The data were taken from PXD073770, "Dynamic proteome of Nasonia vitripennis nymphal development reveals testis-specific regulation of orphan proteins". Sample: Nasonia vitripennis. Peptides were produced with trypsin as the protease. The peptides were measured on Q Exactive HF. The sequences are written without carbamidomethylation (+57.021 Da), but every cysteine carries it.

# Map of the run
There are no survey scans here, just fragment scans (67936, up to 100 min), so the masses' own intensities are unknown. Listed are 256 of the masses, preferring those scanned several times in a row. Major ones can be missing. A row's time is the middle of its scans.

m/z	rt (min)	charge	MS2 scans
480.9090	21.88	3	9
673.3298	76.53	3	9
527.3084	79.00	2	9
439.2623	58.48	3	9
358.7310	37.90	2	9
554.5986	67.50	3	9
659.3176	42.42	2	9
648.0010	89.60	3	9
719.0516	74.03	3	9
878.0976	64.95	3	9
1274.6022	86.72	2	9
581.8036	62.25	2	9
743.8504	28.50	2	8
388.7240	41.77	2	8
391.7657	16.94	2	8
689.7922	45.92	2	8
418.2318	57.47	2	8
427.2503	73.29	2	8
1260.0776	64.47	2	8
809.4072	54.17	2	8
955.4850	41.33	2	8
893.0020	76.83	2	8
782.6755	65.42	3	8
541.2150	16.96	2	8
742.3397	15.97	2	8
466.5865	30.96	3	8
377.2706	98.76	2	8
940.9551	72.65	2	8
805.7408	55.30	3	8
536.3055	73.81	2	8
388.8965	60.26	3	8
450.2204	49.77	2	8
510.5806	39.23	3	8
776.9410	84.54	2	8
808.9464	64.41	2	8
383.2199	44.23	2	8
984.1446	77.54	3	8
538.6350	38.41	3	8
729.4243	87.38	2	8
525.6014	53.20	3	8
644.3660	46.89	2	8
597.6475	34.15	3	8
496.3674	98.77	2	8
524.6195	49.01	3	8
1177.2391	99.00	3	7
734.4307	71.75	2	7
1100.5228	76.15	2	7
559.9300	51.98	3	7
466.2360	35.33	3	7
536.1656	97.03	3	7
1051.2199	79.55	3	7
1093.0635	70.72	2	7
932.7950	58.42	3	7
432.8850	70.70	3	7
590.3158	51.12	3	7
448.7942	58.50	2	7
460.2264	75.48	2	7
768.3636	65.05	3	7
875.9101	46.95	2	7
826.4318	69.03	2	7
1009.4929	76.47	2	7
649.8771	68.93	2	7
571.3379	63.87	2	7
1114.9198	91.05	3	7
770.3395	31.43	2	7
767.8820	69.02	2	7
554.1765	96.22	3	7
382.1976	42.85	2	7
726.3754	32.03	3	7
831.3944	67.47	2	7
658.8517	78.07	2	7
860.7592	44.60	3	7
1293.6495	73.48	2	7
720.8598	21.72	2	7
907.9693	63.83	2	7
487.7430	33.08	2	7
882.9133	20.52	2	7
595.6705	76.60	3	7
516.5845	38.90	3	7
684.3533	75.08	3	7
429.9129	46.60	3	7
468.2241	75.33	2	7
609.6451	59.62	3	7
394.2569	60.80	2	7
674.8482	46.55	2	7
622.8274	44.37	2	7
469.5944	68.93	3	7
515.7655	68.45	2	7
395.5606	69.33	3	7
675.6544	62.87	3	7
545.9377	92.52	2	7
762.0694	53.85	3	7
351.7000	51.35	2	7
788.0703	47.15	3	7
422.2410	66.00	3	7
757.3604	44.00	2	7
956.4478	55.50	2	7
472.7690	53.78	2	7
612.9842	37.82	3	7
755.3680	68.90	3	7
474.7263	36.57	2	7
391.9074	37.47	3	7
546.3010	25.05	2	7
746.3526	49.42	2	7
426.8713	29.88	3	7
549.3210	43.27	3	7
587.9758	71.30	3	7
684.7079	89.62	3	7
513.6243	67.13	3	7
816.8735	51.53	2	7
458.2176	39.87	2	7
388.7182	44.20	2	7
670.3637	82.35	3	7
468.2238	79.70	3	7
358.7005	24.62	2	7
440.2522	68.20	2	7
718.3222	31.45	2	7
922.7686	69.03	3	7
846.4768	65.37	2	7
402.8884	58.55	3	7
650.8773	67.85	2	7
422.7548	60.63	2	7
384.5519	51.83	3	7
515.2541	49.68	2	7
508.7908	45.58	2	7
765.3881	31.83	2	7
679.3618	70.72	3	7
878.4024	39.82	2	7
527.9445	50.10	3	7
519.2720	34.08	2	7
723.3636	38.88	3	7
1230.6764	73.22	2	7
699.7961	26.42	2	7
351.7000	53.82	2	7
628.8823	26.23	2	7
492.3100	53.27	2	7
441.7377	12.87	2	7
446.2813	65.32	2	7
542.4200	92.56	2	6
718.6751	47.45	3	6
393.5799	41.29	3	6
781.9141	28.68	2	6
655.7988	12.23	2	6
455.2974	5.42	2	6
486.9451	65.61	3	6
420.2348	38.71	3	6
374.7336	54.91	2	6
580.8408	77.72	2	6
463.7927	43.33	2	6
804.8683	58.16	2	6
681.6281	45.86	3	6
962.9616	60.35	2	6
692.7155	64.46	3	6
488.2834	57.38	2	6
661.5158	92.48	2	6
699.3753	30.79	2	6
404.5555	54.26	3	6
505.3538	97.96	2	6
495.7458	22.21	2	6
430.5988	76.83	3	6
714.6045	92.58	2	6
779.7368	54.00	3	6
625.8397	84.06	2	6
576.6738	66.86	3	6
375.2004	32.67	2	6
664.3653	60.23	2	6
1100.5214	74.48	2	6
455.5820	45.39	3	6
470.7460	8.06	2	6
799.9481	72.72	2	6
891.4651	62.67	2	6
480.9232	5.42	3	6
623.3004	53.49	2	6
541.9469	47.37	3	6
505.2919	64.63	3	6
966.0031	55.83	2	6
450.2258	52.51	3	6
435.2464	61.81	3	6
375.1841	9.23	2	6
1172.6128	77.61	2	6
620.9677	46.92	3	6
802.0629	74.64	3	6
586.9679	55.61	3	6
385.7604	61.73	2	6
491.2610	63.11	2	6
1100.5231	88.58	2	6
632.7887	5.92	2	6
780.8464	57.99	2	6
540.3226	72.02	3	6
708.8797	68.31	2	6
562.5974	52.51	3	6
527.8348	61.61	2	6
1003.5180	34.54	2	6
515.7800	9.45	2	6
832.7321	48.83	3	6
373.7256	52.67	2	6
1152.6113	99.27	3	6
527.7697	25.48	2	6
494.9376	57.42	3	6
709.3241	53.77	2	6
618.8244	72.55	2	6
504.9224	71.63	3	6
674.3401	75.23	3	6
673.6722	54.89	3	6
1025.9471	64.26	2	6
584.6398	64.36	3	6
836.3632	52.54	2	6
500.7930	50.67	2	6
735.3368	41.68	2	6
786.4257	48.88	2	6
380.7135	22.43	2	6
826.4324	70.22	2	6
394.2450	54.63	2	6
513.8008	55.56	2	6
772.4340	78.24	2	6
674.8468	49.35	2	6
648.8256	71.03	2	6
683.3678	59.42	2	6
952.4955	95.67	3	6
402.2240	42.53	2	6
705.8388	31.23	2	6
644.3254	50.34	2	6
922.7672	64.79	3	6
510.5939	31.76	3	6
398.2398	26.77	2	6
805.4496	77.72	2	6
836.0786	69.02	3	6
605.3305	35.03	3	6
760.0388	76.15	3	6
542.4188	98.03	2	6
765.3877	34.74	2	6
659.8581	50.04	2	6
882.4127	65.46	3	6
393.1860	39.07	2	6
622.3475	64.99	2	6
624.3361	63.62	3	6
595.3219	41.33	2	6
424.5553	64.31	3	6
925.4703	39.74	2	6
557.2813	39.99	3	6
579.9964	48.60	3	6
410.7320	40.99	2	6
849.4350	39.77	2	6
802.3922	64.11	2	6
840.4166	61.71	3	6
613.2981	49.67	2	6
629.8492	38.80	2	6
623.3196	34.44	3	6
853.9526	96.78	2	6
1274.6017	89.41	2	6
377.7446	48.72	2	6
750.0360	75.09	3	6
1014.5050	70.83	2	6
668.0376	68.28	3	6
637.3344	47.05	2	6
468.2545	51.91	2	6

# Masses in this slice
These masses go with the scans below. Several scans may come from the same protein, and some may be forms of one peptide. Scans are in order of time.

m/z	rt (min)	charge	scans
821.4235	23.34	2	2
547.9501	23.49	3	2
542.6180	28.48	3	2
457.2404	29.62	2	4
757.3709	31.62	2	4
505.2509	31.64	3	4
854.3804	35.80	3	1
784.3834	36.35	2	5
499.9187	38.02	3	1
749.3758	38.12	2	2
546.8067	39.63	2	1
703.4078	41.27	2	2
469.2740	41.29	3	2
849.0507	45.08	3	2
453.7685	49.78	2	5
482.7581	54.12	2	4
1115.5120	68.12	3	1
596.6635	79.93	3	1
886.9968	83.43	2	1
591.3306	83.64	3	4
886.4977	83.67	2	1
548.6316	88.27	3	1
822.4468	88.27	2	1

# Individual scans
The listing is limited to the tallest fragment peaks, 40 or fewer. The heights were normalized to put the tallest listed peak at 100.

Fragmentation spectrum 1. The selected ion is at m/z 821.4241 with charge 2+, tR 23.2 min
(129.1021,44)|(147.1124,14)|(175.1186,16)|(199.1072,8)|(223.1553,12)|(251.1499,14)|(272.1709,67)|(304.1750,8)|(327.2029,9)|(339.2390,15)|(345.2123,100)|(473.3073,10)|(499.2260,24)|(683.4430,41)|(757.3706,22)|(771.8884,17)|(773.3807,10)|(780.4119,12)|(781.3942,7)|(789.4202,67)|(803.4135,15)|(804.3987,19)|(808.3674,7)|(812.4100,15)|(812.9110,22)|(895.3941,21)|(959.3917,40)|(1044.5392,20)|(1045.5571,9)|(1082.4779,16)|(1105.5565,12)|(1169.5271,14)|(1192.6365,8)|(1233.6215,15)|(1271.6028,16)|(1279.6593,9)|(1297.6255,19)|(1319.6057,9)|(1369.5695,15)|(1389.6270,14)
Assignment: KSM(ox)SSYCVPLKPTK
Certainty: 99%
Protein: Calcium-transporting ATPase (100113791, A0A7M7QQJ2)
Explained peaks:
345.2123  y3
789.4202  prec-CH4SO++
129.1021  y1-H2O
683.4430  y6
959.3917  b8
757.3706  y13++
812.9110  prec-NH3++
895.3941  b8-CH4SO
1297.6255  b11
1233.6215  b11-CH4SO
339.2390  int PLK
812.4100  prec-H2O++
1169.5271  b10
147.1124  y1
473.3073  y4
327.2029  y3-H2O
1279.6593  y11
1192.6365  y10
199.1072  b2-NH3

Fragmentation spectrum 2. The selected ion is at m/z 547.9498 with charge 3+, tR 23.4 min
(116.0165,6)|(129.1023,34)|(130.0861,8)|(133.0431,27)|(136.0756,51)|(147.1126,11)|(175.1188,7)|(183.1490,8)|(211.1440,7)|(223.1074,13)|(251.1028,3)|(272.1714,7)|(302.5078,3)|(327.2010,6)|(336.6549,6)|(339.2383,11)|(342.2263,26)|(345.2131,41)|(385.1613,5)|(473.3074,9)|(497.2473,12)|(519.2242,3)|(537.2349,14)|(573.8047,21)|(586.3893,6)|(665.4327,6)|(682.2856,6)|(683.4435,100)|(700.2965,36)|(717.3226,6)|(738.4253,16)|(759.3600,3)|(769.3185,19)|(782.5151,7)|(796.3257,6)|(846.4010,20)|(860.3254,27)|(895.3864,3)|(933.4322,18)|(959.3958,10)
The same neutral mass as scan 1, at another charge and at about the same time. Shared peaks include that scan's b8, y1, y3, y4 and y6.
Assignment: KSM(ox)SSYCVPLKPTK
Certainty: 99%
Protein: Calcium-transporting ATPase (100113791, A0A7M7QQJ2)
Explained peaks:
683.4435  y6
136.0756  Imm-Y
345.2131  y3
700.2965  b6
129.1023  y1-H2O
860.3254  b7
133.0431  Imm-C(cam)
342.2263  y6++
537.2349  b5
223.1074  int SY-CO
147.1126  y1
339.2383  int PLK
959.3958  b8
473.3074  y4
183.1490  int PL-CO
130.0861  y1-NH3
211.1440  int PL
782.5151  y7
796.3257  b7-CH4SO
586.3893  y5
665.4327  y6-H2O
327.2010  y3-H2O
682.2856  b6-H2O
519.2242  b5-H2O
251.1028  int SY

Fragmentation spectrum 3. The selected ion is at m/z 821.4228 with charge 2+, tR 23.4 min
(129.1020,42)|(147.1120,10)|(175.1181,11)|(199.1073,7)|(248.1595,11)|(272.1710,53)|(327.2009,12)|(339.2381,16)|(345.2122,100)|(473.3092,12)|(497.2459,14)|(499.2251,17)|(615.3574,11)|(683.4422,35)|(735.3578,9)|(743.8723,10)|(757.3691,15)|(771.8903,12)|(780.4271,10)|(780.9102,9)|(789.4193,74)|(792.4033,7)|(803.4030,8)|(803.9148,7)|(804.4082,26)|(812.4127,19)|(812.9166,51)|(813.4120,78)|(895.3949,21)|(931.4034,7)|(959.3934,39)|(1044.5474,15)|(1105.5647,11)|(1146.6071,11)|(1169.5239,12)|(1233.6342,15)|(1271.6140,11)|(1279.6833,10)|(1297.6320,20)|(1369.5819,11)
The same precursor as scan 1 and at about the same time. Recurring here: that scan's b8, b10, b11, y1, y3, y4, y6 and y13++.
Assignment: KSM(ox)SSYCVPLKPTK
Certainty: 99%
Protein: Calcium-transporting ATPase (100113791, A0A7M7QQJ2)
Explained peaks:
345.2122  y3
789.4193  prec-CH4SO++
129.1020  y1-H2O
959.3934  b8
683.4422  y6
895.3949  b8-CH4SO
1297.6320  b11
812.4127  prec-H2O++
339.2381  int PLK
757.3691  y13++
327.2009  y3-H2O
1169.5239  b10
473.3092  y4
248.1595  y2
147.1120  y1
199.1073  b2-NH3
931.4034  a8

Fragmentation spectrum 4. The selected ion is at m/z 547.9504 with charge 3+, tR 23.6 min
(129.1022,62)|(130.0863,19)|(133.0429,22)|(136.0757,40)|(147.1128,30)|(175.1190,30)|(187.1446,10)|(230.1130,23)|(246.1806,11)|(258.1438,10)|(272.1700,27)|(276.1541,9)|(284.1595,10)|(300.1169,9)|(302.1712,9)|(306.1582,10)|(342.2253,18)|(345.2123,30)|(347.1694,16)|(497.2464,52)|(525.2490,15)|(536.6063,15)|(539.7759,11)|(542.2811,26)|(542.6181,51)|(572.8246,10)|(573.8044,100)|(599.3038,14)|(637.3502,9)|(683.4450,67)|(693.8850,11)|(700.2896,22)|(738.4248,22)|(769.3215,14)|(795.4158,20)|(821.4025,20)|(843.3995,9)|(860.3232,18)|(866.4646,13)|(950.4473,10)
The same neutral mass as scan 3, at another charge and at about the same time. Shared peaks include that scan's y1, y3 and y6.
Assignment: KSM(ox)SSYCVPLKPTK
Certainty: 90%
Protein: Calcium-transporting ATPase (100113791, A0A7M7QQJ2)
Explained peaks:
683.4450  y6
129.1022  y1-H2O
542.6181  prec-NH3+++ 13C
136.0757  Imm-Y
147.1128  y1
345.2123  y3
542.2811  prec-NH3+++
133.0429  Imm-C(cam)
700.2896  b6
130.0863  y1-NH3
342.2253  y6++
860.3232  b7

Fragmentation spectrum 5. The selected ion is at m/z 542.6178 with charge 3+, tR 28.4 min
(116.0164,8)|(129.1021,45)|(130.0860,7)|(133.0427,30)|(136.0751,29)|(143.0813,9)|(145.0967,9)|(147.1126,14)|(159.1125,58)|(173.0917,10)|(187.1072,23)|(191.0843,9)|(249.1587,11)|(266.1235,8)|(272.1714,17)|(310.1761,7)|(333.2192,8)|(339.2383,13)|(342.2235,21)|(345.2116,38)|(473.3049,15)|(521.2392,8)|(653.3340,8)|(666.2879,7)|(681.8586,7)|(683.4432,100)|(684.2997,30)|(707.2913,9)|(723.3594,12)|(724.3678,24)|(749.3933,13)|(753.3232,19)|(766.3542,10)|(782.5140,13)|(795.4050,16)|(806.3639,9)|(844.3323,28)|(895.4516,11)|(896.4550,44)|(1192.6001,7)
Compared with scan 2, this peptide measures about 16.00 Da lighter. The peaks in common include scan 2's y1, y3, y4, y6, y6++ and y7. Moved by the same mass: that scan's b5 to 521.2392, b6 to 684.2997, b7 to 844.3323.
Assignment: KSMSSYCVPLKPTK
Certainty: 99%
Protein: Calcium-transporting ATPase (100113791, A0A7M7QQJ2)
Explained peaks:
683.4432  y6
129.1021  y1-H2O
345.2116  y3
133.0427  Imm-C(cam)
684.2997  b6
136.0751  Imm-Y
844.3323  b7
342.2235  y6++
473.3049  y4
147.1126  y1
339.2383  int PLK
782.5140  y7
521.2392  b5
333.2192  y6-H2O++
666.2879  b6-H2O
130.0860  y1-NH3

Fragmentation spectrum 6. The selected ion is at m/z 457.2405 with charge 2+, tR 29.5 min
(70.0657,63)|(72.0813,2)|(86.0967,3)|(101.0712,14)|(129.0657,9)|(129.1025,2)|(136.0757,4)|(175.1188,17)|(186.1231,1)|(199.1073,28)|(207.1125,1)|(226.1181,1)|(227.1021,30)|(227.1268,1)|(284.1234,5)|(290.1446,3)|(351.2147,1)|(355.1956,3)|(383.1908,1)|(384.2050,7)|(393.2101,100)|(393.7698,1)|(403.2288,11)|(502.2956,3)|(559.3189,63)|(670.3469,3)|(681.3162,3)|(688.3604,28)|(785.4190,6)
Assignment: GAPEGVLDR
Certainty: 99%
Protein: Calcium-transporting ATPase (100113791, A0A7M7QQJ2)
Explained peaks:
393.2101  y7++
559.3189  y5
70.0657  Imm-P
227.1021  int PE
199.1073  int PE-CO
688.3604  y6
175.1188  y1
101.0712  a2
403.2288  y3
129.0657  b2
384.2050  y7-H2O++
785.4190  y7
284.1234  int PEG
670.3469  y6-H2O
502.2956  y4
86.0967  Imm-L/I
290.1446  y2
72.0813  Imm-V
383.1908  int PEGV
226.1181  b3

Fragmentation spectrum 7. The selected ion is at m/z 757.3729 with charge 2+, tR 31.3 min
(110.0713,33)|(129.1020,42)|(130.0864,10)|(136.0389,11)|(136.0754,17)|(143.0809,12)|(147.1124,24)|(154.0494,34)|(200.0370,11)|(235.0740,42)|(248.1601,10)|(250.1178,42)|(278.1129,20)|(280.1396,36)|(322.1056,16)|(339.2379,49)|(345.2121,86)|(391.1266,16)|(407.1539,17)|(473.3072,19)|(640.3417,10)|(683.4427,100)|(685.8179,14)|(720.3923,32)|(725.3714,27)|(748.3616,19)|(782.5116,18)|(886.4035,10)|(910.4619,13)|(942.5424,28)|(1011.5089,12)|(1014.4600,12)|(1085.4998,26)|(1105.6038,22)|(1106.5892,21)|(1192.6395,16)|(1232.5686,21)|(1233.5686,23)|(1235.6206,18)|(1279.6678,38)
Compared with scan 2, the neutral mass is about 128.10 Da lighter. Shared peaks include that scan's y1, y3, y4, y6 and y7.
Assignment: SM(ox)SSYCVPLKPTK
Certainty: 99%
Protein: Calcium-transporting ATPase (100113791, A0A7M7QQJ2)
Explained peaks:
683.4427  y6
345.2121  y3
339.2379  int PLK
235.0740  b2
129.1020  y1-H2O
1279.6678  y11
942.5424  y8
725.3714  prec-CH4SO++
147.1124  y1
1105.6038  y9
473.3072  y4
748.3616  prec-H2O++
782.5116  y7
136.0754  Imm-Y
391.1266  b4-H2O
322.1056  b3
1192.6395  y10
640.3417  y11++
130.0864  y1-NH3
248.1601  y2

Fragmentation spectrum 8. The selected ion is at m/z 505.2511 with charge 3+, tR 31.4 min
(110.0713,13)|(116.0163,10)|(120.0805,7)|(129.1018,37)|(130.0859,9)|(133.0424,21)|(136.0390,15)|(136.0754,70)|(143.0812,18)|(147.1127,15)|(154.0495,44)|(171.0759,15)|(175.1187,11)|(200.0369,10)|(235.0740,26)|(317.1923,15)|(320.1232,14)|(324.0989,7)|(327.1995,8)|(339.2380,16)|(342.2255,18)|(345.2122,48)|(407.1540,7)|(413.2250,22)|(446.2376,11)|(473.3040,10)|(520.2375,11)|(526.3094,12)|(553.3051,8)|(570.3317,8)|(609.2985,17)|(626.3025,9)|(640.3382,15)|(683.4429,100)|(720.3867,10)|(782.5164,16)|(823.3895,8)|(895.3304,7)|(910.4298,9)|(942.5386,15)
Same neutral mass as scan 7, in a different charge state and at about the same time. Recurring here: scan 7's b2, y1, y3, y4, y6, y7, y8 and y11++.
Assignment: SM(ox)SSYCVPLKPTK
Certainty: 99%
Protein: Calcium-transporting ATPase (100113791, A0A7M7QQJ2)
Explained peaks:
683.4429  y6
136.0754  Imm-Y
345.2122  y3
129.1018  y1-H2O
235.0740  b2
133.0424  Imm-C(cam)
342.2255  y6++
339.2380  int PLK
782.5164  y7
171.0759  b2-CH4SO
147.1127  y1
640.3382  y11++
942.5386  y8
473.3040  y4
130.0859  y1-NH3
553.3051  y9++
327.1995  y3-H2O
324.0989  int YC

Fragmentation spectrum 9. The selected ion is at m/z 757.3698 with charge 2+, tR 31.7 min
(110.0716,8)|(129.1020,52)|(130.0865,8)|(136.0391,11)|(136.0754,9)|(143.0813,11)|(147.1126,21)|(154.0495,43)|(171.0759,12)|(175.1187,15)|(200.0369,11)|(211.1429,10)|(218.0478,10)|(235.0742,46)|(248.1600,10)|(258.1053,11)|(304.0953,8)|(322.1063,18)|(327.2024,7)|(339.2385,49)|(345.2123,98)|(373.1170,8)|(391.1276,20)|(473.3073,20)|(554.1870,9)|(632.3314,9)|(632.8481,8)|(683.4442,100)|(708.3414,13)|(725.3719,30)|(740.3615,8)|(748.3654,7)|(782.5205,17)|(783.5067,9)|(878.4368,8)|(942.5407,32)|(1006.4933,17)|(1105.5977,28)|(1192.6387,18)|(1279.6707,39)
The same precursor as scan 7 and at about the same time. Shared peaks include scan 7's y2, y3, y4, y6, y8, y9, y10 and y11.
Assignment: SM(ox)SSYCVPLKPTK
Certainty: 99%
Protein: Calcium-transporting ATPase (100113791, A0A7M7QQJ2)
Explained peaks:
683.4442  y6
345.2123  y3
129.1020  y1-H2O
339.2385  int PLK
235.0742  b2
1279.6707  y11
942.5407  y8
725.3719  prec-CH4SO++
1105.5977  y9
147.1126  y1
391.1276  b4-H2O
473.3073  y4
322.1063  b3
1192.6387  y10
171.0759  b2-CH4SO
211.1429  int PL
248.1600  y2
136.0754  Imm-Y
554.1870  b5-H2O
304.0953  b3-H2O
130.0865  y1-NH3
748.3654  prec-H2O++
327.2024  y3-H2O

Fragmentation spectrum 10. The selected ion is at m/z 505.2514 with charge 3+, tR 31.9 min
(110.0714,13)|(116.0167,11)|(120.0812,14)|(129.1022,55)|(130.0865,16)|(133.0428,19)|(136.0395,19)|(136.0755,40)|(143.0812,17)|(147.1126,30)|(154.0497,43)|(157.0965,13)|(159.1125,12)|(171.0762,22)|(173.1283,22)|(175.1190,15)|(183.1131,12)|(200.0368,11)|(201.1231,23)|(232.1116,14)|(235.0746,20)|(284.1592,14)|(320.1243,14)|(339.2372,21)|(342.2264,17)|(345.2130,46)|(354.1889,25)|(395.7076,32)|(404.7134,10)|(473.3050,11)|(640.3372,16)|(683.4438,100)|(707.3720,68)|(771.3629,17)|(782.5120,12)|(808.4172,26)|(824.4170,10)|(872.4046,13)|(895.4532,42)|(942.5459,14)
The same precursor as scan 8. The peaks in common include that scan's y1, y3, y4, y6, y6++, y7, y8 and y11++.
Assignment: SM(ox)SSYCVPLKPTK
Certainty: 99%
Protein: Calcium-transporting ATPase (100113791, A0A7M7QQJ2)
Explained peaks:
683.4438  y6
129.1022  y1-H2O
345.2130  y3
136.0755  Imm-Y
147.1126  y1
171.0762  b2-CH4SO
339.2372  int PLK
235.0746  b2
133.0428  Imm-C(cam)
342.2264  y6++
640.3372  y11++
130.0865  y1-NH3
942.5459  y8
782.5120  y7
473.3050  y4

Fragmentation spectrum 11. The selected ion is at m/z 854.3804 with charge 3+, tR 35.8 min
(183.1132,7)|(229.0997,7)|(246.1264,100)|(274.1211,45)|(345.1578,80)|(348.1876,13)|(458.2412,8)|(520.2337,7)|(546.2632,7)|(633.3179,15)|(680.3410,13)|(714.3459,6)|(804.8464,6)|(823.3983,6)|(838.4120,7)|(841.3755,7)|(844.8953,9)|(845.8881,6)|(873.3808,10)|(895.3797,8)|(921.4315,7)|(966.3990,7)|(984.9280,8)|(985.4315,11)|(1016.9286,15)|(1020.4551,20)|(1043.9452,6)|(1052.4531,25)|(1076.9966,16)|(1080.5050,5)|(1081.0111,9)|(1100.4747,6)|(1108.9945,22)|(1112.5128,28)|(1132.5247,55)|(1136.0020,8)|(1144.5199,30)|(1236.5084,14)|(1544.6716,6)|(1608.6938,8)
Assignment: CLALATADHPM(ox)KPEDM(ox)DLGDSNK
Certainty: 99%
Protein: Calcium-transporting ATPase (100113791, A0A7M7QQJ2)
Explained peaks:
246.1264  a2
345.1578  b3
274.1211  b2
1144.5199  y21++
1112.5128  y21-CH4SO++
1052.4531  y19++
1108.9945  y20++
1020.4551  y19-CH4SO++
1076.9966  y20-CH4SO++
633.3179  y6
1016.9286  y18++
1236.5084  y11
348.1876  y3
985.4315  y18-CH4SO++ 13C
873.3808  y15++
458.2412  b4
895.3797  y8
1136.0020  y21-NH3++
984.9280  y18-CH4SO++
1608.6938  y14
966.3990  y17++
841.3755  y15-CH4SO++
520.2337  y5
804.8464  y14++
1100.4747  y20-NH3++
1043.9452  y19-NH3++

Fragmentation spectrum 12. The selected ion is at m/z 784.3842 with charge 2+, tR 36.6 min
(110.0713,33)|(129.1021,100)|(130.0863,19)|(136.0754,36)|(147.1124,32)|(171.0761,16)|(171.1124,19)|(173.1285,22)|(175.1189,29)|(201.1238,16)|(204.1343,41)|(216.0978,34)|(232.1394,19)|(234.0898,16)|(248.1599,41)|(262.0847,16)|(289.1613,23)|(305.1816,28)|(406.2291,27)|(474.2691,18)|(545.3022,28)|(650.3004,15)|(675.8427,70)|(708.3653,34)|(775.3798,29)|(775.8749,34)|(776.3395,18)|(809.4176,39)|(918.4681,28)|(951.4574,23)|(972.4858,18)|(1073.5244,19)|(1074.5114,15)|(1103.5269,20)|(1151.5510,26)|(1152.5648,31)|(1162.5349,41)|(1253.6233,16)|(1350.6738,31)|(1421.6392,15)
Assignment: RIGVFTEDEDTTGK
Certainty: 90%
Protein: Calcium-transporting ATPase (100113791, A0A7M7QQJ2)
Explained peaks:
129.1021  y1-H2O
204.1343  y2
1162.5349  b10
775.8749  prec-NH3++
147.1124  y1
775.3798  prec-H2O++
305.1816  y3
918.4681  b8
406.2291  y4
130.0863  y1-NH3
650.3004  y6

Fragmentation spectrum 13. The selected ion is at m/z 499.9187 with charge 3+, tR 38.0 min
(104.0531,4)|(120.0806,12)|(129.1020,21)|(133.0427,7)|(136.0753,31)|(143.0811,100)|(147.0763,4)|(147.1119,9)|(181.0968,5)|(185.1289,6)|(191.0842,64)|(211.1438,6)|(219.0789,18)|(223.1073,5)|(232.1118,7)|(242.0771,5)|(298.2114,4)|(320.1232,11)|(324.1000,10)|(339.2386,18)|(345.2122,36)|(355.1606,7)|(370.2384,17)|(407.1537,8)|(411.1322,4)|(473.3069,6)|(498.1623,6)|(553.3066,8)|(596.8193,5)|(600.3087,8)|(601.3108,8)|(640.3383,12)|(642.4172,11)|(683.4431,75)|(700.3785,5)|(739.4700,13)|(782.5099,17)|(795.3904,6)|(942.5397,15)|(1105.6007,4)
Relative to scan 9, the neutral mass is about 15.99 Da lighter. The peaks in common include scan 9's y1, y3, y4, y6, y8 and y9. Moved by the same mass: scan 9's b2 to 219.0789.
Assignment: SMSSYCVPLKPTK
Certainty: 99%
Protein: Calcium-transporting ATPase (100113791, A0A7M7QQJ2)
Explained peaks:
683.4431  y6
191.0842  a2
345.2122  y3
136.0753  Imm-Y
129.1020  y1-H2O
219.0789  b2
339.2386  int PLK
782.5099  y7
942.5397  y8
640.3383  y11++
324.1000  int YC
147.1119  y1
553.3066  y9++
133.0427  Imm-C(cam)
211.1438  int PL
498.1623  int SSYC
473.3069  y4
596.8193  y10++
104.0531  Imm-M
411.1322  int SYC
1105.6007  y9

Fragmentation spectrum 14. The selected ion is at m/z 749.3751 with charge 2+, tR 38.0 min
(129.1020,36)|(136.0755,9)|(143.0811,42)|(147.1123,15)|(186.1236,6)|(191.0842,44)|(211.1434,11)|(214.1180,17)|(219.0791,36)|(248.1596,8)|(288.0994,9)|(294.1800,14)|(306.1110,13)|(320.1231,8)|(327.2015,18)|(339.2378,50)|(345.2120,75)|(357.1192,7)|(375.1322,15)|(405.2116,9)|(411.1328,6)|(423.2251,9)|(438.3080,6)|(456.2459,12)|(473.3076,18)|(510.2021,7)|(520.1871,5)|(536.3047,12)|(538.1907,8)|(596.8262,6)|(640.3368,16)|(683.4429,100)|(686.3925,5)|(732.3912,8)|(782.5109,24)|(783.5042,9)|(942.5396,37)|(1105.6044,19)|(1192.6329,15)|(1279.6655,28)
The same neutral mass as scan 13, at another charge and at about the same time. Shared peaks include scan 13's y3, y4, y6, y7, y8, y9, y10++ and y11++.
Assignment: SMSSYCVPLKPTK
Certainty: 99%
Protein: Calcium-transporting ATPase (100113791, A0A7M7QQJ2)
Explained peaks:
683.4429  y6
345.2120  y3
339.2378  int PLK
191.0842  a2
942.5396  y8
219.0791  b2
129.1020  y1-H2O
1279.6655  y11
782.5109  y7
1105.6044  y9
327.2015  y3-H2O
473.3076  y4
640.3368  y11++
147.1123  y1
1192.6329  y10
375.1322  b4-H2O
306.1110  b3
211.1434  int PL
136.0755  Imm-Y
288.0994  b3-H2O
248.1596  y2
538.1907  b5-H2O
510.2021  int SYCV
438.3080  int VPLK
411.1328  int SYC
596.8262  y10++

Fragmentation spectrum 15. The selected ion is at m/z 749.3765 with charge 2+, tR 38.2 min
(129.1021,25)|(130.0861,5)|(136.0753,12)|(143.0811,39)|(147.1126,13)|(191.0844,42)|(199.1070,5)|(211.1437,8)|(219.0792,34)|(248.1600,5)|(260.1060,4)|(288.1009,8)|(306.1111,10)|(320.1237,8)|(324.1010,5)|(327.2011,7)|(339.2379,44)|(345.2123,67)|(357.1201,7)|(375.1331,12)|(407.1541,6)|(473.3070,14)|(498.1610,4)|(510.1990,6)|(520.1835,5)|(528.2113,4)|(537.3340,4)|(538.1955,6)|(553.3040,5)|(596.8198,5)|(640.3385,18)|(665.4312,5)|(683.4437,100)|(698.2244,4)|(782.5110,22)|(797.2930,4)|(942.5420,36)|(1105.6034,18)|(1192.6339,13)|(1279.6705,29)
The same precursor as scan 14 and at about the same time. The peaks in common include scan 14's y6, y7, y8, y9, y10, y10++, y11 and y11++.
Assignment: SMSSYCVPLKPTK
Certainty: 99%
Protein: Calcium-transporting ATPase (100113791, A0A7M7QQJ2)
Explained peaks:
683.4437  y6
345.2123  y3
339.2379  int PLK
191.0844  a2
942.5420  y8
219.0792  b2
1279.6705  y11
129.1021  y1-H2O
782.5110  y7
1105.6034  y9
640.3385  y11++
473.3070  y4
1192.6339  y10
147.1126  y1
375.1331  b4-H2O
136.0753  Imm-Y
306.1111  b3
211.1437  int PL
288.1009  b3-H2O
327.2011  y3-H2O
538.1955  b5-H2O
510.1990  int SYCV
596.8198  y10++
324.1010  int YC
248.1600  y2
199.1070  int PT
553.3040  y9++
665.4312  y6-H2O
130.0861  y1-NH3
498.1610  int SSYC
797.2930  b7-H2O
260.1060  int CV
537.3340  int PLKPT
698.2244  b6-H2O

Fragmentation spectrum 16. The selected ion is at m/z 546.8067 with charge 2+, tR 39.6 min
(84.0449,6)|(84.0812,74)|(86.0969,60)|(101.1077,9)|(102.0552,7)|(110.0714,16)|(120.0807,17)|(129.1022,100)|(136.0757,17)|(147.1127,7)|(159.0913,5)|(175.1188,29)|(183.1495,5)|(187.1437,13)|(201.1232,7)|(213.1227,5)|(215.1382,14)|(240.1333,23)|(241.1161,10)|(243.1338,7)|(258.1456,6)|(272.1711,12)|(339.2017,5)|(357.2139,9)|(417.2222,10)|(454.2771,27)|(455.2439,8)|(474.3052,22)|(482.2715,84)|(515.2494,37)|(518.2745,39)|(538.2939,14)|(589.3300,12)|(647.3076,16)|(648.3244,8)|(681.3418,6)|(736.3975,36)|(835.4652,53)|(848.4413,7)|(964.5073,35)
Assignment: KEVFDSIVR
Certainty: 99%
Protein: Calcium-transporting ATPase (100113791, A0A7M7QQJ2)
Explained peaks:
84.0812  Imm-K-NH3
86.0969  Imm-L/I
835.4652  y7
736.3975  y6
964.5073  y8
175.1188  y1
240.1333  b2-H2O
474.3052  y4
120.0807  Imm-F
538.2939  prec-NH3++
589.3300  y5
241.1161  b2-NH3
357.2139  b3
101.1077  a1
102.0552  Imm-E
258.1456  b2
84.0449  Imm-E-H2O
339.2017  b3-H2O

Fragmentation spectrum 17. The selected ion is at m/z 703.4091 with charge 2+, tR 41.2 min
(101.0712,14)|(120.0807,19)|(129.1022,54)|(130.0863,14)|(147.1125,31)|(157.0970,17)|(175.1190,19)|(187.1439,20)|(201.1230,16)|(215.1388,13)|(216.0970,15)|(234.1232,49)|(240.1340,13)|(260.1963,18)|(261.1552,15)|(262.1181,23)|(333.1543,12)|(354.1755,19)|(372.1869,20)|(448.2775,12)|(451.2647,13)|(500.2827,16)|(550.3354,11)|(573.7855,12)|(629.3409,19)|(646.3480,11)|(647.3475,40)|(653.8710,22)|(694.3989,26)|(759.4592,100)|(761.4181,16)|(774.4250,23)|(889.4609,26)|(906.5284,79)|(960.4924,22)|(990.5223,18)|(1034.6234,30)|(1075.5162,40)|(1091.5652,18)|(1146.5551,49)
Assignment: VGSQKFPLTSTLK
Certainty: 99%
Protein: Calcium-transporting ATPase (100113791, A0A7M7QQJ2)
Explained peaks:
759.4592  y7
906.5284  y8
129.1022  a2
647.3475  b6
147.1125  y1
1034.6234  y9
694.3989  prec-H2O++
653.8710  y12++
187.1439  int LT-CO
372.1869  b4
629.3409  b6-H2O
120.0807  Imm-F
354.1755  b4-H2O
260.1963  y2
157.0970  b2
500.2827  b5
216.0970  int SQ
130.0863  y1-NH3
101.0712  Imm-Q
215.1388  int LT
448.2775  y4
Further peaks fit a co-eluting peptide: NFADADSHVYIR (2+, m/z 704.34): y1 175.1190, b2 262.1181, b3 333.1543, y3 451.2647, y4 550.3354, y6 774.4250, y8 960.4924, y9 1075.5162, y10 1146.5551

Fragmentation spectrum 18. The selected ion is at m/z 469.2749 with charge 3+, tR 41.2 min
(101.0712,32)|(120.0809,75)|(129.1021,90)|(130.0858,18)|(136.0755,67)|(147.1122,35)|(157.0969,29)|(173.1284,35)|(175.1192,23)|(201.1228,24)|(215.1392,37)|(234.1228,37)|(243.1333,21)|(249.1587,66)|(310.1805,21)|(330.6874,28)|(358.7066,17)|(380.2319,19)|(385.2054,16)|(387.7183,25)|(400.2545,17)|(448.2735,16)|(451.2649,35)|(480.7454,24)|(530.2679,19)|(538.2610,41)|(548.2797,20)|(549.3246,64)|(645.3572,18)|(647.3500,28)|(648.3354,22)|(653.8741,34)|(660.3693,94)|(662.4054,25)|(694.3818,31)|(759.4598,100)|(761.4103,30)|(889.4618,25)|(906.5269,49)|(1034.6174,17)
The same neutral mass as scan 17, at another charge and at about the same time. The peaks in common include that scan's b2, b6, y1, y4, y7, y8, y9 and y12++.
Assignment: VGSQKFPLTSTLK
Certainty: 99%
Protein: Calcium-transporting ATPase (100113791, A0A7M7QQJ2)
Explained peaks:
759.4598  y7
129.1021  a2
120.0809  Imm-F
549.3246  y5
906.5269  y8
215.1392  int LT
147.1122  y1
653.8741  y12++
101.0712  Imm-Q
157.0969  b2
647.3500  b6
662.4054  y6
380.2319  y7++
645.3572  y12-NH3++
130.0858  y1-NH3
1034.6174  y9
448.2735  y4

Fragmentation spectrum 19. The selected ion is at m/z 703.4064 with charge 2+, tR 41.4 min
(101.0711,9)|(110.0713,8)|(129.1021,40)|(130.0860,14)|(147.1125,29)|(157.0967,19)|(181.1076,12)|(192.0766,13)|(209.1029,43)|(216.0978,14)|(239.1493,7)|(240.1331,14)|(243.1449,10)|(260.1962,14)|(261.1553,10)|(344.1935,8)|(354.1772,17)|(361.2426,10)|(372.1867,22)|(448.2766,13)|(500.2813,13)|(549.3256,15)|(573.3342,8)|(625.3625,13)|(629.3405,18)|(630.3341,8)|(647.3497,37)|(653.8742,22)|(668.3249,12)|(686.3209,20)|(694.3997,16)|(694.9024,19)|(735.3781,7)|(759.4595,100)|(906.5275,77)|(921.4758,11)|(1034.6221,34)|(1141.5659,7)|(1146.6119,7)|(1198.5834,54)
The same neutral mass as scan 18, at another charge and at about the same time. Shared peaks include that scan's b6, y1, y4, y5, y7, y8, y9 and y12++.
Assignment: VGSQKFPLTSTLK
Certainty: 99%
Protein: Calcium-transporting ATPase (100113791, A0A7M7QQJ2)
Explained peaks:
759.4595  y7
906.5275  y8
129.1021  a2
647.3497  b6
1034.6221  y9
147.1125  y1
653.8742  y12++
372.1867  b4
157.0967  b2
694.9024  prec-H2O++ 13C
629.3405  b6-H2O
354.1772  b4-H2O
694.3997  prec-H2O++
549.3256  y5
260.1962  y2
216.0978  int SQ
130.0860  y1-NH3
448.2766  y4
625.3625  y11++
500.2813  b5
361.2426  y3
101.0711  Imm-Q
344.1935  a4
573.3342  y10-NH3++
1146.6119  b11

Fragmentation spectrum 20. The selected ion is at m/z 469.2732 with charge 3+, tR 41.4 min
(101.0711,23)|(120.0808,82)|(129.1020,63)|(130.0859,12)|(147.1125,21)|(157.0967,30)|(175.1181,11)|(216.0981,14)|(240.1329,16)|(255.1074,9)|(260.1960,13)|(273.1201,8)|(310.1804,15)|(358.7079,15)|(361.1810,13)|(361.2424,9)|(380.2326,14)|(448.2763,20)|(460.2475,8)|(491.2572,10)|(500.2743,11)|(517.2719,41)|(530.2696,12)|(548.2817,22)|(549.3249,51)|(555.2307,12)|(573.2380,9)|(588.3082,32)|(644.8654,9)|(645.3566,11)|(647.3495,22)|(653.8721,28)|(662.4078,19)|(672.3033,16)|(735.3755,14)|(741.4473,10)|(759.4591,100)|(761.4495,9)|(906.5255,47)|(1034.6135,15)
Same neutral mass as scan 19, at another charge and at about the same time. The peaks in common include scan 19's y2, y3, y4, y5, y7, y8, y9 and y12++.
Assignment: VGSQKFPLTSTLK
Certainty: 99%
Protein: Calcium-transporting ATPase (100113791, A0A7M7QQJ2)
Explained peaks:
759.4591  y7
120.0808  Imm-F
129.1020  a2
549.3249  y5
906.5255  y8
157.0967  b2
653.8721  y12++
101.0711  Imm-Q
647.3495  b6
147.1125  y1
448.2763  y4
662.4078  y6
1034.6135  y9
216.0981  int SQ
380.2326  y7++
260.1960  y2
130.0859  y1-NH3
645.3566  y12-NH3++
741.4473  y7-H2O
491.2572  int SQKF
255.1074  int GSQ-H2O
361.2424  y3
644.8654  y12-H2O++
273.1201  int GSQ

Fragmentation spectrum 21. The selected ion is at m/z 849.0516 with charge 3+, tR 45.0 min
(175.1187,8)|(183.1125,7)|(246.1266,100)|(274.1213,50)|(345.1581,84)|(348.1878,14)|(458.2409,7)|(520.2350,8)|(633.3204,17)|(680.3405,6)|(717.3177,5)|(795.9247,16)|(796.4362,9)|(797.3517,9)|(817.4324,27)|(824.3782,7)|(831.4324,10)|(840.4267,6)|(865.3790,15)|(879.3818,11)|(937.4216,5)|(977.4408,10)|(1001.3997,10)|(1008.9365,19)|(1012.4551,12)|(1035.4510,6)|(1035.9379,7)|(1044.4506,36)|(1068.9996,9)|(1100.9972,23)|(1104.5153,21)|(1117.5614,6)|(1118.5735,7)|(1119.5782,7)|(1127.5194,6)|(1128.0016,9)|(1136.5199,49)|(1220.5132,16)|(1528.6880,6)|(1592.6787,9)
Compared with scan 11, this peptide measures about 15.99 Da lighter. Shared peaks include that scan's b2, b3, b4, y3, y5 and y6. Moved by the same mass, divided by the ion's charge: scan 11's y8 to 879.3818, y11 to 1220.5132, y14 to 1592.6787, y15++ to 865.3790, y18++ to 1008.9365.
Assignment: CLALATADHPM(ox)KPEDMDLGDSNK
Certainty: 99%
Protein: Calcium-transporting ATPase (100113791, A0A7M7QQJ2)
Explained peaks:
246.1266  a2
345.1581  b3
274.1213  b2
1136.5199  y21++
1044.4506  y19++
1100.9972  y20++
1104.5153  y21-CH4SO++
1008.9365  y18++
633.3204  y6
1220.5132  y11
865.3790  y15++
348.1878  y3
1012.4551  y19-CH4SO++
879.3818  y8
1592.6787  y14
1068.9996  y20-CH4SO++
1128.0016  y21-NH3++
520.2350  y5
1035.9379  y19-NH3++
458.2409  b4
1035.4510  y19-H2O++
1127.5194  y21-H2O++
1528.6880  y14-CH4SO

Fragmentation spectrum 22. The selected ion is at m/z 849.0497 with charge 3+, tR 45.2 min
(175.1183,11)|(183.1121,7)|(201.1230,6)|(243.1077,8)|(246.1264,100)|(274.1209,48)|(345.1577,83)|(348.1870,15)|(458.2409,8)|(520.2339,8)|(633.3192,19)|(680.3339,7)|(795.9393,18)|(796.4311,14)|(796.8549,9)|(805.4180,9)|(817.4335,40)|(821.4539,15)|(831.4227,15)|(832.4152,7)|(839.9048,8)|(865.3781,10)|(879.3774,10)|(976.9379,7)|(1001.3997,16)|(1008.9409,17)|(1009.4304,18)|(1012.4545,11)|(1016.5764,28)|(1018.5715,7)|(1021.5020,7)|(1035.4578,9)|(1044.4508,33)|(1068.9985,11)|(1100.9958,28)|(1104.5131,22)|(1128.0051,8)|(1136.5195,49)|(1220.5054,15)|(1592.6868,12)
The same precursor as scan 21 and at about the same time. Shared peaks include that scan's y8, y11, y14, y15++, y18++, y19++, y20++ and y21++.
Assignment: CLALATADHPM(ox)KPEDMDLGDSNK
Certainty: 99%
Protein: Calcium-transporting ATPase (100113791, A0A7M7QQJ2)
Explained peaks:
246.1264  a2
345.1577  b3
1136.5195  y21++
274.1209  b2
1044.4508  y19++
1100.9958  y20++
1104.5131  y21-CH4SO++
633.3192  y6
1008.9409  y18++
348.1870  y3
1220.5054  y11
1592.6868  y14
1068.9985  y20-CH4SO++
1012.4545  y19-CH4SO++
865.3781  y15++
879.3774  y8
796.8549  y14++
520.2339  y5
1128.0051  y21-NH3++
458.2409  b4
976.9379  y18-CH4SO++

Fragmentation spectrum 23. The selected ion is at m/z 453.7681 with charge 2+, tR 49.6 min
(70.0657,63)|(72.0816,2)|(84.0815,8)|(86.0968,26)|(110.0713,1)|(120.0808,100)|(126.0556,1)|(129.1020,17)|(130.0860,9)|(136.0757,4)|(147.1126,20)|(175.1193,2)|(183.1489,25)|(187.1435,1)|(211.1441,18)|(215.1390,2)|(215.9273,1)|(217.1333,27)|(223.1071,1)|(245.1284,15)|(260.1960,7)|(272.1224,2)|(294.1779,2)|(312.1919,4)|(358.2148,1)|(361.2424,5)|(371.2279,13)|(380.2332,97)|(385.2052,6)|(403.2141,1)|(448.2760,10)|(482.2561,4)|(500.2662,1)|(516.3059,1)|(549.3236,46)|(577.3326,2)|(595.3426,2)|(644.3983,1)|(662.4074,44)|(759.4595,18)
Against scan 20, this peptide measures about 499.28 Da lighter. Shared peaks include scan 20's y1, y2, y3, y4, y5, y6, y7 and y7++.
Assignment: FPLTSTLK
Certainty: 99%
Protein: Calcium-transporting ATPase (100113791, A0A7M7QQJ2)
Explained peaks:
120.0808  Imm-F
380.2332  y7++
70.0657  Imm-P
549.3236  y5
662.4074  y6
217.1333  a2
86.0968  Imm-L/I
183.1489  int PL-CO
147.1126  y1
211.1441  int PL
759.4595  y7
129.1020  y1-H2O
245.1284  b2
371.2279  y7-H2O++
448.2760  y4
130.0860  y1-NH3
84.0815  Imm-K-NH3
260.1960  y2
361.2424  y3
312.1919  int PLT
215.1390  int LT
187.1435  int LT-CO
358.2148  b3
644.3983  y6-H2O

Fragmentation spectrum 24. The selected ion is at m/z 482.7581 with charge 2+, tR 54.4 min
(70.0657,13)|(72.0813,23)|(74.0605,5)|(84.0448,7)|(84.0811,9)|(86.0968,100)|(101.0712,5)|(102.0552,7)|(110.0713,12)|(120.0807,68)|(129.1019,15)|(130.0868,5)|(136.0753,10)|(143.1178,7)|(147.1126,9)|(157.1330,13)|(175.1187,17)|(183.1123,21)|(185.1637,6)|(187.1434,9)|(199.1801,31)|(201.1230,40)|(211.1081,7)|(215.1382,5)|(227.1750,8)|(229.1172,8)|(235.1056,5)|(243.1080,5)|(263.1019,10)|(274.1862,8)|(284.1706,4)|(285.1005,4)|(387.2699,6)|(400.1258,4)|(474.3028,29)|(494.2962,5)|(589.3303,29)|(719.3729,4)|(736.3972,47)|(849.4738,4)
Compared with scan 16, this peptide measures about 128.10 Da lighter. The peaks in common include scan 16's y1, y4, y5 and y6. Moved by the same mass: that scan's b3 to 229.1172 (b2 here).
Assignment: EVFDSIVR
Certainty: 99%
Protein: Calcium-transporting ATPase (100113791, A0A7M7QQJ2)
Explained peaks:
86.0968  Imm-L/I
120.0807  Imm-F
736.3972  y6
201.1230  a2
474.3028  y4
589.3303  y5
72.0813  Imm-V
175.1187  y1
263.1019  int FD
229.1172  b2
274.1862  y2
102.0552  a1
211.1081  b2-H2O
84.0448  Imm-E-H2O
387.2699  y3
235.1056  int FD-CO
719.3729  y6-NH3

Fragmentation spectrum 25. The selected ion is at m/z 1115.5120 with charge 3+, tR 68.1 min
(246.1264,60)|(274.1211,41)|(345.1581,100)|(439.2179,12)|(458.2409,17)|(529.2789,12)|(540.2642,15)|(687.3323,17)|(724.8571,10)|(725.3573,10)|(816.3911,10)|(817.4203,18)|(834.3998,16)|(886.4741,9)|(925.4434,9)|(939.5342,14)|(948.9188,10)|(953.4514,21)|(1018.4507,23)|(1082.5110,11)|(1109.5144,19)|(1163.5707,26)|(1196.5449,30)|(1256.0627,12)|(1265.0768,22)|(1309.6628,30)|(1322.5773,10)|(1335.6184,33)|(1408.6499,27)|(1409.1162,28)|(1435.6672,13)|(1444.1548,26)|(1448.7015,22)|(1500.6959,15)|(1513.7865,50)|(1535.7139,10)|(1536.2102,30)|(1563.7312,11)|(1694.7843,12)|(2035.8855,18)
Against scan 11, this peptide measures about 783.39 Da heavier. The peaks in common include that scan's b2, b3 and b4. Moved by the same mass, divided by the ion's charge: scan 11's y14++ to 1196.5449 (y20++ here), y15++ to 1265.0768 (y21++ here), y19++ to 1444.1548 (y25++ here), y20++ to 1500.6959 (y26++ here), y21++ to 1536.2102 (y27++ here).
Assignment: CLALATADHPMKPEDMDLGDSNKFFTYEK
Certainty: 99%
Protein: Calcium-transporting ATPase (100113791, A0A7M7QQJ2)
Explained peaks:
345.1581  b3
246.1264  a2
274.1211  b2
1335.6184  y11
1196.5449  y20++
1536.2102  y27++
1163.5707  y9
1444.1548  y25++
1018.4507  y17++
1448.7015  y12
1265.0768  y21++
953.4514  b9
1109.5144  prec-H2O+++
2035.8855  y17
458.2409  b4
687.3323  y5
834.3998  y6
1500.6959  y26++
540.2642  y4
529.2789  b5
439.2179  y3
1694.7843  y14
1256.0627  b23++
1082.5110  y18++
1563.7312  y13
816.3911  b8
725.3573  y12++ 13C
724.8571  y12++
1535.7139  b14
1322.5773  y22++
948.9188  b17++

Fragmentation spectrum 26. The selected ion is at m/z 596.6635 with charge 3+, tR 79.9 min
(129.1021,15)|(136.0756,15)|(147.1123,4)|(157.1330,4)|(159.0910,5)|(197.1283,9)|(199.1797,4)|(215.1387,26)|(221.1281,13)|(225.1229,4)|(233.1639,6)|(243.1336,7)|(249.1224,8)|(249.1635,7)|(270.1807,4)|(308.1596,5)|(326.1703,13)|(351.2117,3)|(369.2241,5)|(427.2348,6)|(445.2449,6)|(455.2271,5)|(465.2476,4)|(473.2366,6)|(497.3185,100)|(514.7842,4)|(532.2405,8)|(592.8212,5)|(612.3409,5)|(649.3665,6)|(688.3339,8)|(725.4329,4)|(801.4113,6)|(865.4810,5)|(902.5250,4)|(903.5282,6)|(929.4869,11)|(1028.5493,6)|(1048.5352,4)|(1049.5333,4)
Assignment: ELTFIGVVGM(ox)LDPPRK
Certainty: 99%
Protein: Calcium-transporting ATPase (100113791, A0A7M7QQJ2)
Explained peaks:
497.3185  y4
215.1387  a2
129.1021  y1-H2O
221.1281  int TF-CO
326.1703  b3-H2O
929.4869  y8
249.1224  int TF
243.1336  b2
249.1635  y4++
1028.5493  y9
473.2366  b4-H2O
649.3665  y12++
612.3409  y5
592.8212  y11++
147.1123  y1
514.7842  y9++
465.2476  y8++
725.4329  y6
270.1807  int IGV
225.1229  b2-H2O
351.2117  int PPR

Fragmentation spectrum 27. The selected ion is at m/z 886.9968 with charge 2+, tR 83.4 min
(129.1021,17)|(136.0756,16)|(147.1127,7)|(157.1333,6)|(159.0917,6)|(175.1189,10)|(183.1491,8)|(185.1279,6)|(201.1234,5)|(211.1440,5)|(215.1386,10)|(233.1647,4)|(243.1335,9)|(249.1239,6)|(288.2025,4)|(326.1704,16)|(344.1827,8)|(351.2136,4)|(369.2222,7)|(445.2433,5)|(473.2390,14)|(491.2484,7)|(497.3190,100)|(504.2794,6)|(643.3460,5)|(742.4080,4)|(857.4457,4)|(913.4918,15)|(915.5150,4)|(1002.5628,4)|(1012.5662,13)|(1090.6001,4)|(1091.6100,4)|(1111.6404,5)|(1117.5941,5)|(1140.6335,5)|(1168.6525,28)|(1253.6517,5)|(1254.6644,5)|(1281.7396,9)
Assignment: ELTFIGVVGMLDPPRK as its M+1 isotope
Certainty: 99%
Protein: Calcium-transporting ATPase (100113791, A0A7M7QQJ2)
Explained peaks:
497.3190  y4
1168.6525  y11
129.1021  y1-H2O
326.1704  b3-H2O
913.4918  y8
473.2390  b4-H2O
1012.5662  y9
215.1386  a2
1281.7396  y12
243.1335  b2
344.1827  b3
147.1127  y1
491.2484  b4
249.1239  int TF
643.3460  b6-H2O
1111.6404  y10
351.2136  int PPR
742.4080  b7-H2O

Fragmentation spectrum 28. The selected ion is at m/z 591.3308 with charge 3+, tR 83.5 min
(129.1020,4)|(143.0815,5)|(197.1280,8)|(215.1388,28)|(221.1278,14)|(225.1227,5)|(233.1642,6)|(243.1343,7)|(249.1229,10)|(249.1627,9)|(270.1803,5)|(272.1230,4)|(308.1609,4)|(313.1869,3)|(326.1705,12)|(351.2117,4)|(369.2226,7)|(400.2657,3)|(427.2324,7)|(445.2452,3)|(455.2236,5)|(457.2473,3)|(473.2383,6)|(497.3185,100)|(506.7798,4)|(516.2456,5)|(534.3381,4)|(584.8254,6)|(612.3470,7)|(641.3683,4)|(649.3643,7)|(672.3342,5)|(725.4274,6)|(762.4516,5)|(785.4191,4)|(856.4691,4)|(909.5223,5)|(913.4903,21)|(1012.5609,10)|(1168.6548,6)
Relative to scan 26, this peptide measures about 16.00 Da lighter. Recurring here: scan 26's b2, y4, y4++, y5 and y6. Moved by the same mass, divided by the ion's charge: scan 26's y8 to 913.4903, y8++ to 457.2473, y9 to 1012.5609, y9++ to 506.7798, y11++ to 584.8254.
Assignment: ELTFIGVVGMLDPPRK
Certainty: 99%
Protein: Calcium-transporting ATPase (100113791, A0A7M7QQJ2)
Explained peaks:
497.3185  y4
215.1388  a2
913.4903  y8
221.1278  int TF-CO
326.1705  b3-H2O
1012.5609  y9
249.1229  int TF
249.1627  y4++
612.3470  y5
243.1343  b2
725.4274  y6
1168.6548  y11
584.8254  y11++
473.2383  b4-H2O
270.1803  int IGV
225.1227  b2-H2O
856.4691  y7
129.1020  y1-H2O
641.3683  y12++
506.7798  y9++
351.2117  int PPR
400.2657  y3
457.2473  y8++
313.1869  int GVVG

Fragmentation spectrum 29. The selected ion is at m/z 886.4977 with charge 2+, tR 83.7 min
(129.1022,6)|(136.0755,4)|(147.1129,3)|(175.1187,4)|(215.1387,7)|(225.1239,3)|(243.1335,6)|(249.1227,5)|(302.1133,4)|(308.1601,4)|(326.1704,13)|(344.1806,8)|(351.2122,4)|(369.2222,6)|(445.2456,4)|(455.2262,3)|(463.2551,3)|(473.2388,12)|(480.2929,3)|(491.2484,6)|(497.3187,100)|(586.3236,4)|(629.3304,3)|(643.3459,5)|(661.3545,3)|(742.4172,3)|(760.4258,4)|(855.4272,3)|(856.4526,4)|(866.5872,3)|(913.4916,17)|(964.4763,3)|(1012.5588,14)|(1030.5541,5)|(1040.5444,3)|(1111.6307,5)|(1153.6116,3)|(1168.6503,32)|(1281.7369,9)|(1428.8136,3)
Same neutral mass as scan 28, in a different charge state and at about the same time. Shared peaks include that scan's b2, y4, y8, y9 and y11.
Assignment: ELTFIGVVGMLDPPRK
Certainty: 90%
Protein: Calcium-transporting ATPase (100113791, A0A7M7QQJ2)
Explained peaks:
497.3187  y4
1168.6503  y11
913.4916  y8
1012.5588  y9
326.1704  b3-H2O
473.2388  b4-H2O
1281.7369  y12
344.1806  b3
215.1387  a2
243.1335  b2
491.2484  b4
129.1022  y1-H2O
1111.6307  y10
643.3459  b6-H2O
249.1227  int TF
586.3236  b5-H2O
351.2122  int PPR
760.4258  b7
742.4172  b7-H2O
147.1129  y1
463.2551  a4
1428.8136  y13
225.1239  b2-H2O
480.2929  y4-NH3
661.3545  b6

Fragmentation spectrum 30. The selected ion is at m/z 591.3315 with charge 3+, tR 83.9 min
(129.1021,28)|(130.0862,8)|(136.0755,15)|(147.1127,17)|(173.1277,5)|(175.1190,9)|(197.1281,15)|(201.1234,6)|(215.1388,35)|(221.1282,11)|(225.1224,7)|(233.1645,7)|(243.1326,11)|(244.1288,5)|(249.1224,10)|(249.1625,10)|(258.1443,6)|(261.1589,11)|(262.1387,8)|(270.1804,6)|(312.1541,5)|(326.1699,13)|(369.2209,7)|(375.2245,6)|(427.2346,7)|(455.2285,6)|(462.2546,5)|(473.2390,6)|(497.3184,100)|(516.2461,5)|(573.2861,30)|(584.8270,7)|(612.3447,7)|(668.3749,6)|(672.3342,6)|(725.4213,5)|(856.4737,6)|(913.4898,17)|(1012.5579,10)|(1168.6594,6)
Same precursor as scan 28 and at about the same time. The peaks in common include scan 28's y4, y4++, y5, y6, y7, y8, y9 and y11++.
Assignment: ELTFIGVVGMLDPPRK
Certainty: 99%
Protein: Calcium-transporting ATPase (100113791, A0A7M7QQJ2)
Explained peaks:
497.3184  y4
215.1388  a2
129.1021  y1-H2O
913.4898  y8
147.1127  y1
326.1699  b3-H2O
221.1282  int TF-CO
243.1326  b2
261.1589  int FI
249.1625  y4++
1012.5579  y9
249.1224  int TF
130.0862  y1-NH3
612.3447  y5
584.8270  y11++
225.1224  b2-H2O
233.1645  int FI-CO
473.2390  b4-H2O
270.1804  int IGV
856.4737  y7
725.4213  y6

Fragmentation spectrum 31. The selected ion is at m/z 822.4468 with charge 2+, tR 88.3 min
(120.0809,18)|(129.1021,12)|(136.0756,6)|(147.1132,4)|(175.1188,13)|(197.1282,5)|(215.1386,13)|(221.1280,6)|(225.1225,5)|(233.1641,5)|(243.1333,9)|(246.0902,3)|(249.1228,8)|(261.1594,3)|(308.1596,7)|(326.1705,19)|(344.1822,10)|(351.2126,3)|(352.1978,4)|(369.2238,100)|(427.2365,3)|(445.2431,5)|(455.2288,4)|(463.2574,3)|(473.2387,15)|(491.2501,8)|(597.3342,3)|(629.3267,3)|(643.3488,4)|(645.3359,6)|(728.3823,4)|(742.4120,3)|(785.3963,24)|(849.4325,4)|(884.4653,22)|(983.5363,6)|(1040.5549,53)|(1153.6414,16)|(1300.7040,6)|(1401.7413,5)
Compared with scan 28, the neutral mass is about 128.09 Da lighter. The peaks in common include scan 28's b2. Shifted by that mass: that scan's y4 to 369.2238 (y3 here), y6 to 597.3342 (y5 here), y7 to 728.3823 (y6 here), y8 to 785.3963 (y7 here), y9 to 884.4653 (y8 here).
Assignment: ELTFIGVVGMLDPPR
Certainty: 99%
Protein: Calcium-transporting ATPase (100113791, A0A7M7QQJ2)
Explained peaks:
369.2238  y3
1040.5549  y10
785.3963  y7
884.4653  y8
326.1705  b3-H2O
120.0809  Imm-F
1153.6414  y11
473.2387  b4-H2O
215.1386  a2
175.1188  y1
344.1822  b3
243.1333  b2
249.1228  int TF
491.2501  b4
983.5363  y9
1300.7040  y12
221.1280  int TF-CO
225.1225  b2-H2O
1401.7413  y13
233.1641  int FI-CO
643.3488  b6-H2O
728.3823  y6
352.1978  y3-NH3
742.4120  b7-H2O
463.2574  a4
261.1594  int FI
351.2126  y3-H2O
597.3342  y5

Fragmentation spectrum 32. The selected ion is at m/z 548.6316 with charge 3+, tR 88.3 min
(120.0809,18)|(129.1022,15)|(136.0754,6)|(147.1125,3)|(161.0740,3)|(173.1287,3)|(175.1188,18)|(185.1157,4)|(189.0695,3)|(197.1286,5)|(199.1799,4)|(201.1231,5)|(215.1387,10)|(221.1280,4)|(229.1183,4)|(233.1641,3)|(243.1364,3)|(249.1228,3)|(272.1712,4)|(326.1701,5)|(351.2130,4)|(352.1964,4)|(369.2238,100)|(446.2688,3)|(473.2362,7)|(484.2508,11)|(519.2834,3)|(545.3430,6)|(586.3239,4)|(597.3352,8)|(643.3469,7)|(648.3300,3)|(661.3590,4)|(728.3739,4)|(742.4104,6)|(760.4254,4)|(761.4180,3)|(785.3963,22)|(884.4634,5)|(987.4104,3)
The same neutral mass as scan 31, at another charge and at about the same time. Recurring here: scan 31's b2, y1, y3, y5, y6, y7 and y8.
Assignment: ELTFIGVVGMLDPPR
Certainty: 99%
Protein: Calcium-transporting ATPase (100113791, A0A7M7QQJ2)
Explained peaks:
369.2238  y3
785.3963  y7
175.1188  y1
120.0809  Imm-F
484.2508  y4
215.1387  a2
597.3352  y5
643.3469  b6-H2O
473.2362  b4-H2O
742.4104  b7-H2O
326.1701  b3-H2O
884.4634  y8
201.1231  int LD-CO
351.2130  y3-H2O
728.3739  y6
229.1183  int LD
221.1280  int TF-CO
272.1712  y2
760.4254  b7
352.1964  y3-NH3
586.3239  b5-H2O
661.3590  b6
185.1157  y3++
189.0695  int GM
249.1228  int TF
243.1364  b2
161.0740  int GM-CO

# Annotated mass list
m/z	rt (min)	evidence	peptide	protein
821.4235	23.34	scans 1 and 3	KSM(ox)SSYCVPLKPTK	Calcium-transporting ATPase (A0A7M7QQJ2)
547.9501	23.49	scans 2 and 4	KSM(ox)SSYCVPLKPTK	Calcium-transporting ATPase (A0A7M7QQJ2)
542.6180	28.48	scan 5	KSMSSYCVPLKPTK	Calcium-transporting ATPase (A0A7M7QQJ2)
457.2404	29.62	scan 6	GAPEGVLDR	Calcium-transporting ATPase (A0A7M7QQJ2)
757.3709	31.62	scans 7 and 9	SM(ox)SSYCVPLKPTK	Calcium-transporting ATPase (A0A7M7QQJ2)
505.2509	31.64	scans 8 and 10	SM(ox)SSYCVPLKPTK	Calcium-transporting ATPase (A0A7M7QQJ2)
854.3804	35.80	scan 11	CLALATADHPM(ox)KPEDM(ox)DLGDSNK	Calcium-transporting ATPase (A0A7M7QQJ2)
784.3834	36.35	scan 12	RIGVFTEDEDTTGK	Calcium-transporting ATPase (A0A7M7QQJ2)
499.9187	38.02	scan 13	SMSSYCVPLKPTK	Calcium-transporting ATPase (A0A7M7QQJ2)
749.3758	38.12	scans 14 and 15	SMSSYCVPLKPTK	Calcium-transporting ATPase (A0A7M7QQJ2)
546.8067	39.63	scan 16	KEVFDSIVR	Calcium-transporting ATPase (A0A7M7QQJ2)
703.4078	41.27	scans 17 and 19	VGSQKFPLTSTLK	Calcium-transporting ATPase (A0A7M7QQJ2)
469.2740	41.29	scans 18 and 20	VGSQKFPLTSTLK	Calcium-transporting ATPase (A0A7M7QQJ2)
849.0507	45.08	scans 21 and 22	CLALATADHPM(ox)KPEDMDLGDSNK	Calcium-transporting ATPase (A0A7M7QQJ2)
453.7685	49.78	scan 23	FPLTSTLK	Calcium-transporting ATPase (A0A7M7QQJ2)
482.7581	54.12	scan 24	EVFDSIVR	Calcium-transporting ATPase (A0A7M7QQJ2)
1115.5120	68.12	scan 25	CLALATADHPMKPEDMDLGDSNKFFTYEK	Calcium-transporting ATPase (A0A7M7QQJ2)
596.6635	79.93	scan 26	ELTFIGVVGM(ox)LDPPRK	Calcium-transporting ATPase (A0A7M7QQJ2)
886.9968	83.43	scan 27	ELTFIGVVGMLDPPRK as its M+1 isotope	Calcium-transporting ATPase (A0A7M7QQJ2)
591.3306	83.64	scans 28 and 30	ELTFIGVVGMLDPPRK	Calcium-transporting ATPase (A0A7M7QQJ2)
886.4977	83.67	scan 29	ELTFIGVVGMLDPPRK	Calcium-transporting ATPase (A0A7M7QQJ2)
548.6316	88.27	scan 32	ELTFIGVVGMLDPPR	Calcium-transporting ATPase (A0A7M7QQJ2)
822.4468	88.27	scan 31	ELTFIGVVGMLDPPR	Calcium-transporting ATPase (A0A7M7QQJ2)

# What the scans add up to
- Scans 1, 2, 3, 4, 5, 6, 7, 8, 9, 10, 11, 12, 13, 14, 15, 16, 17, 18, 19, 20, 21, 22, 23, 24, 25, 26, 27, 28, 29, 30, 31 and 32: 12 peptides of Calcium-transporting ATPase (100113791, A0A7M7QQJ2). These scans cover residues 492-505, 516-524, 530-542, 561-613 and 638-651 of its 1002 residues.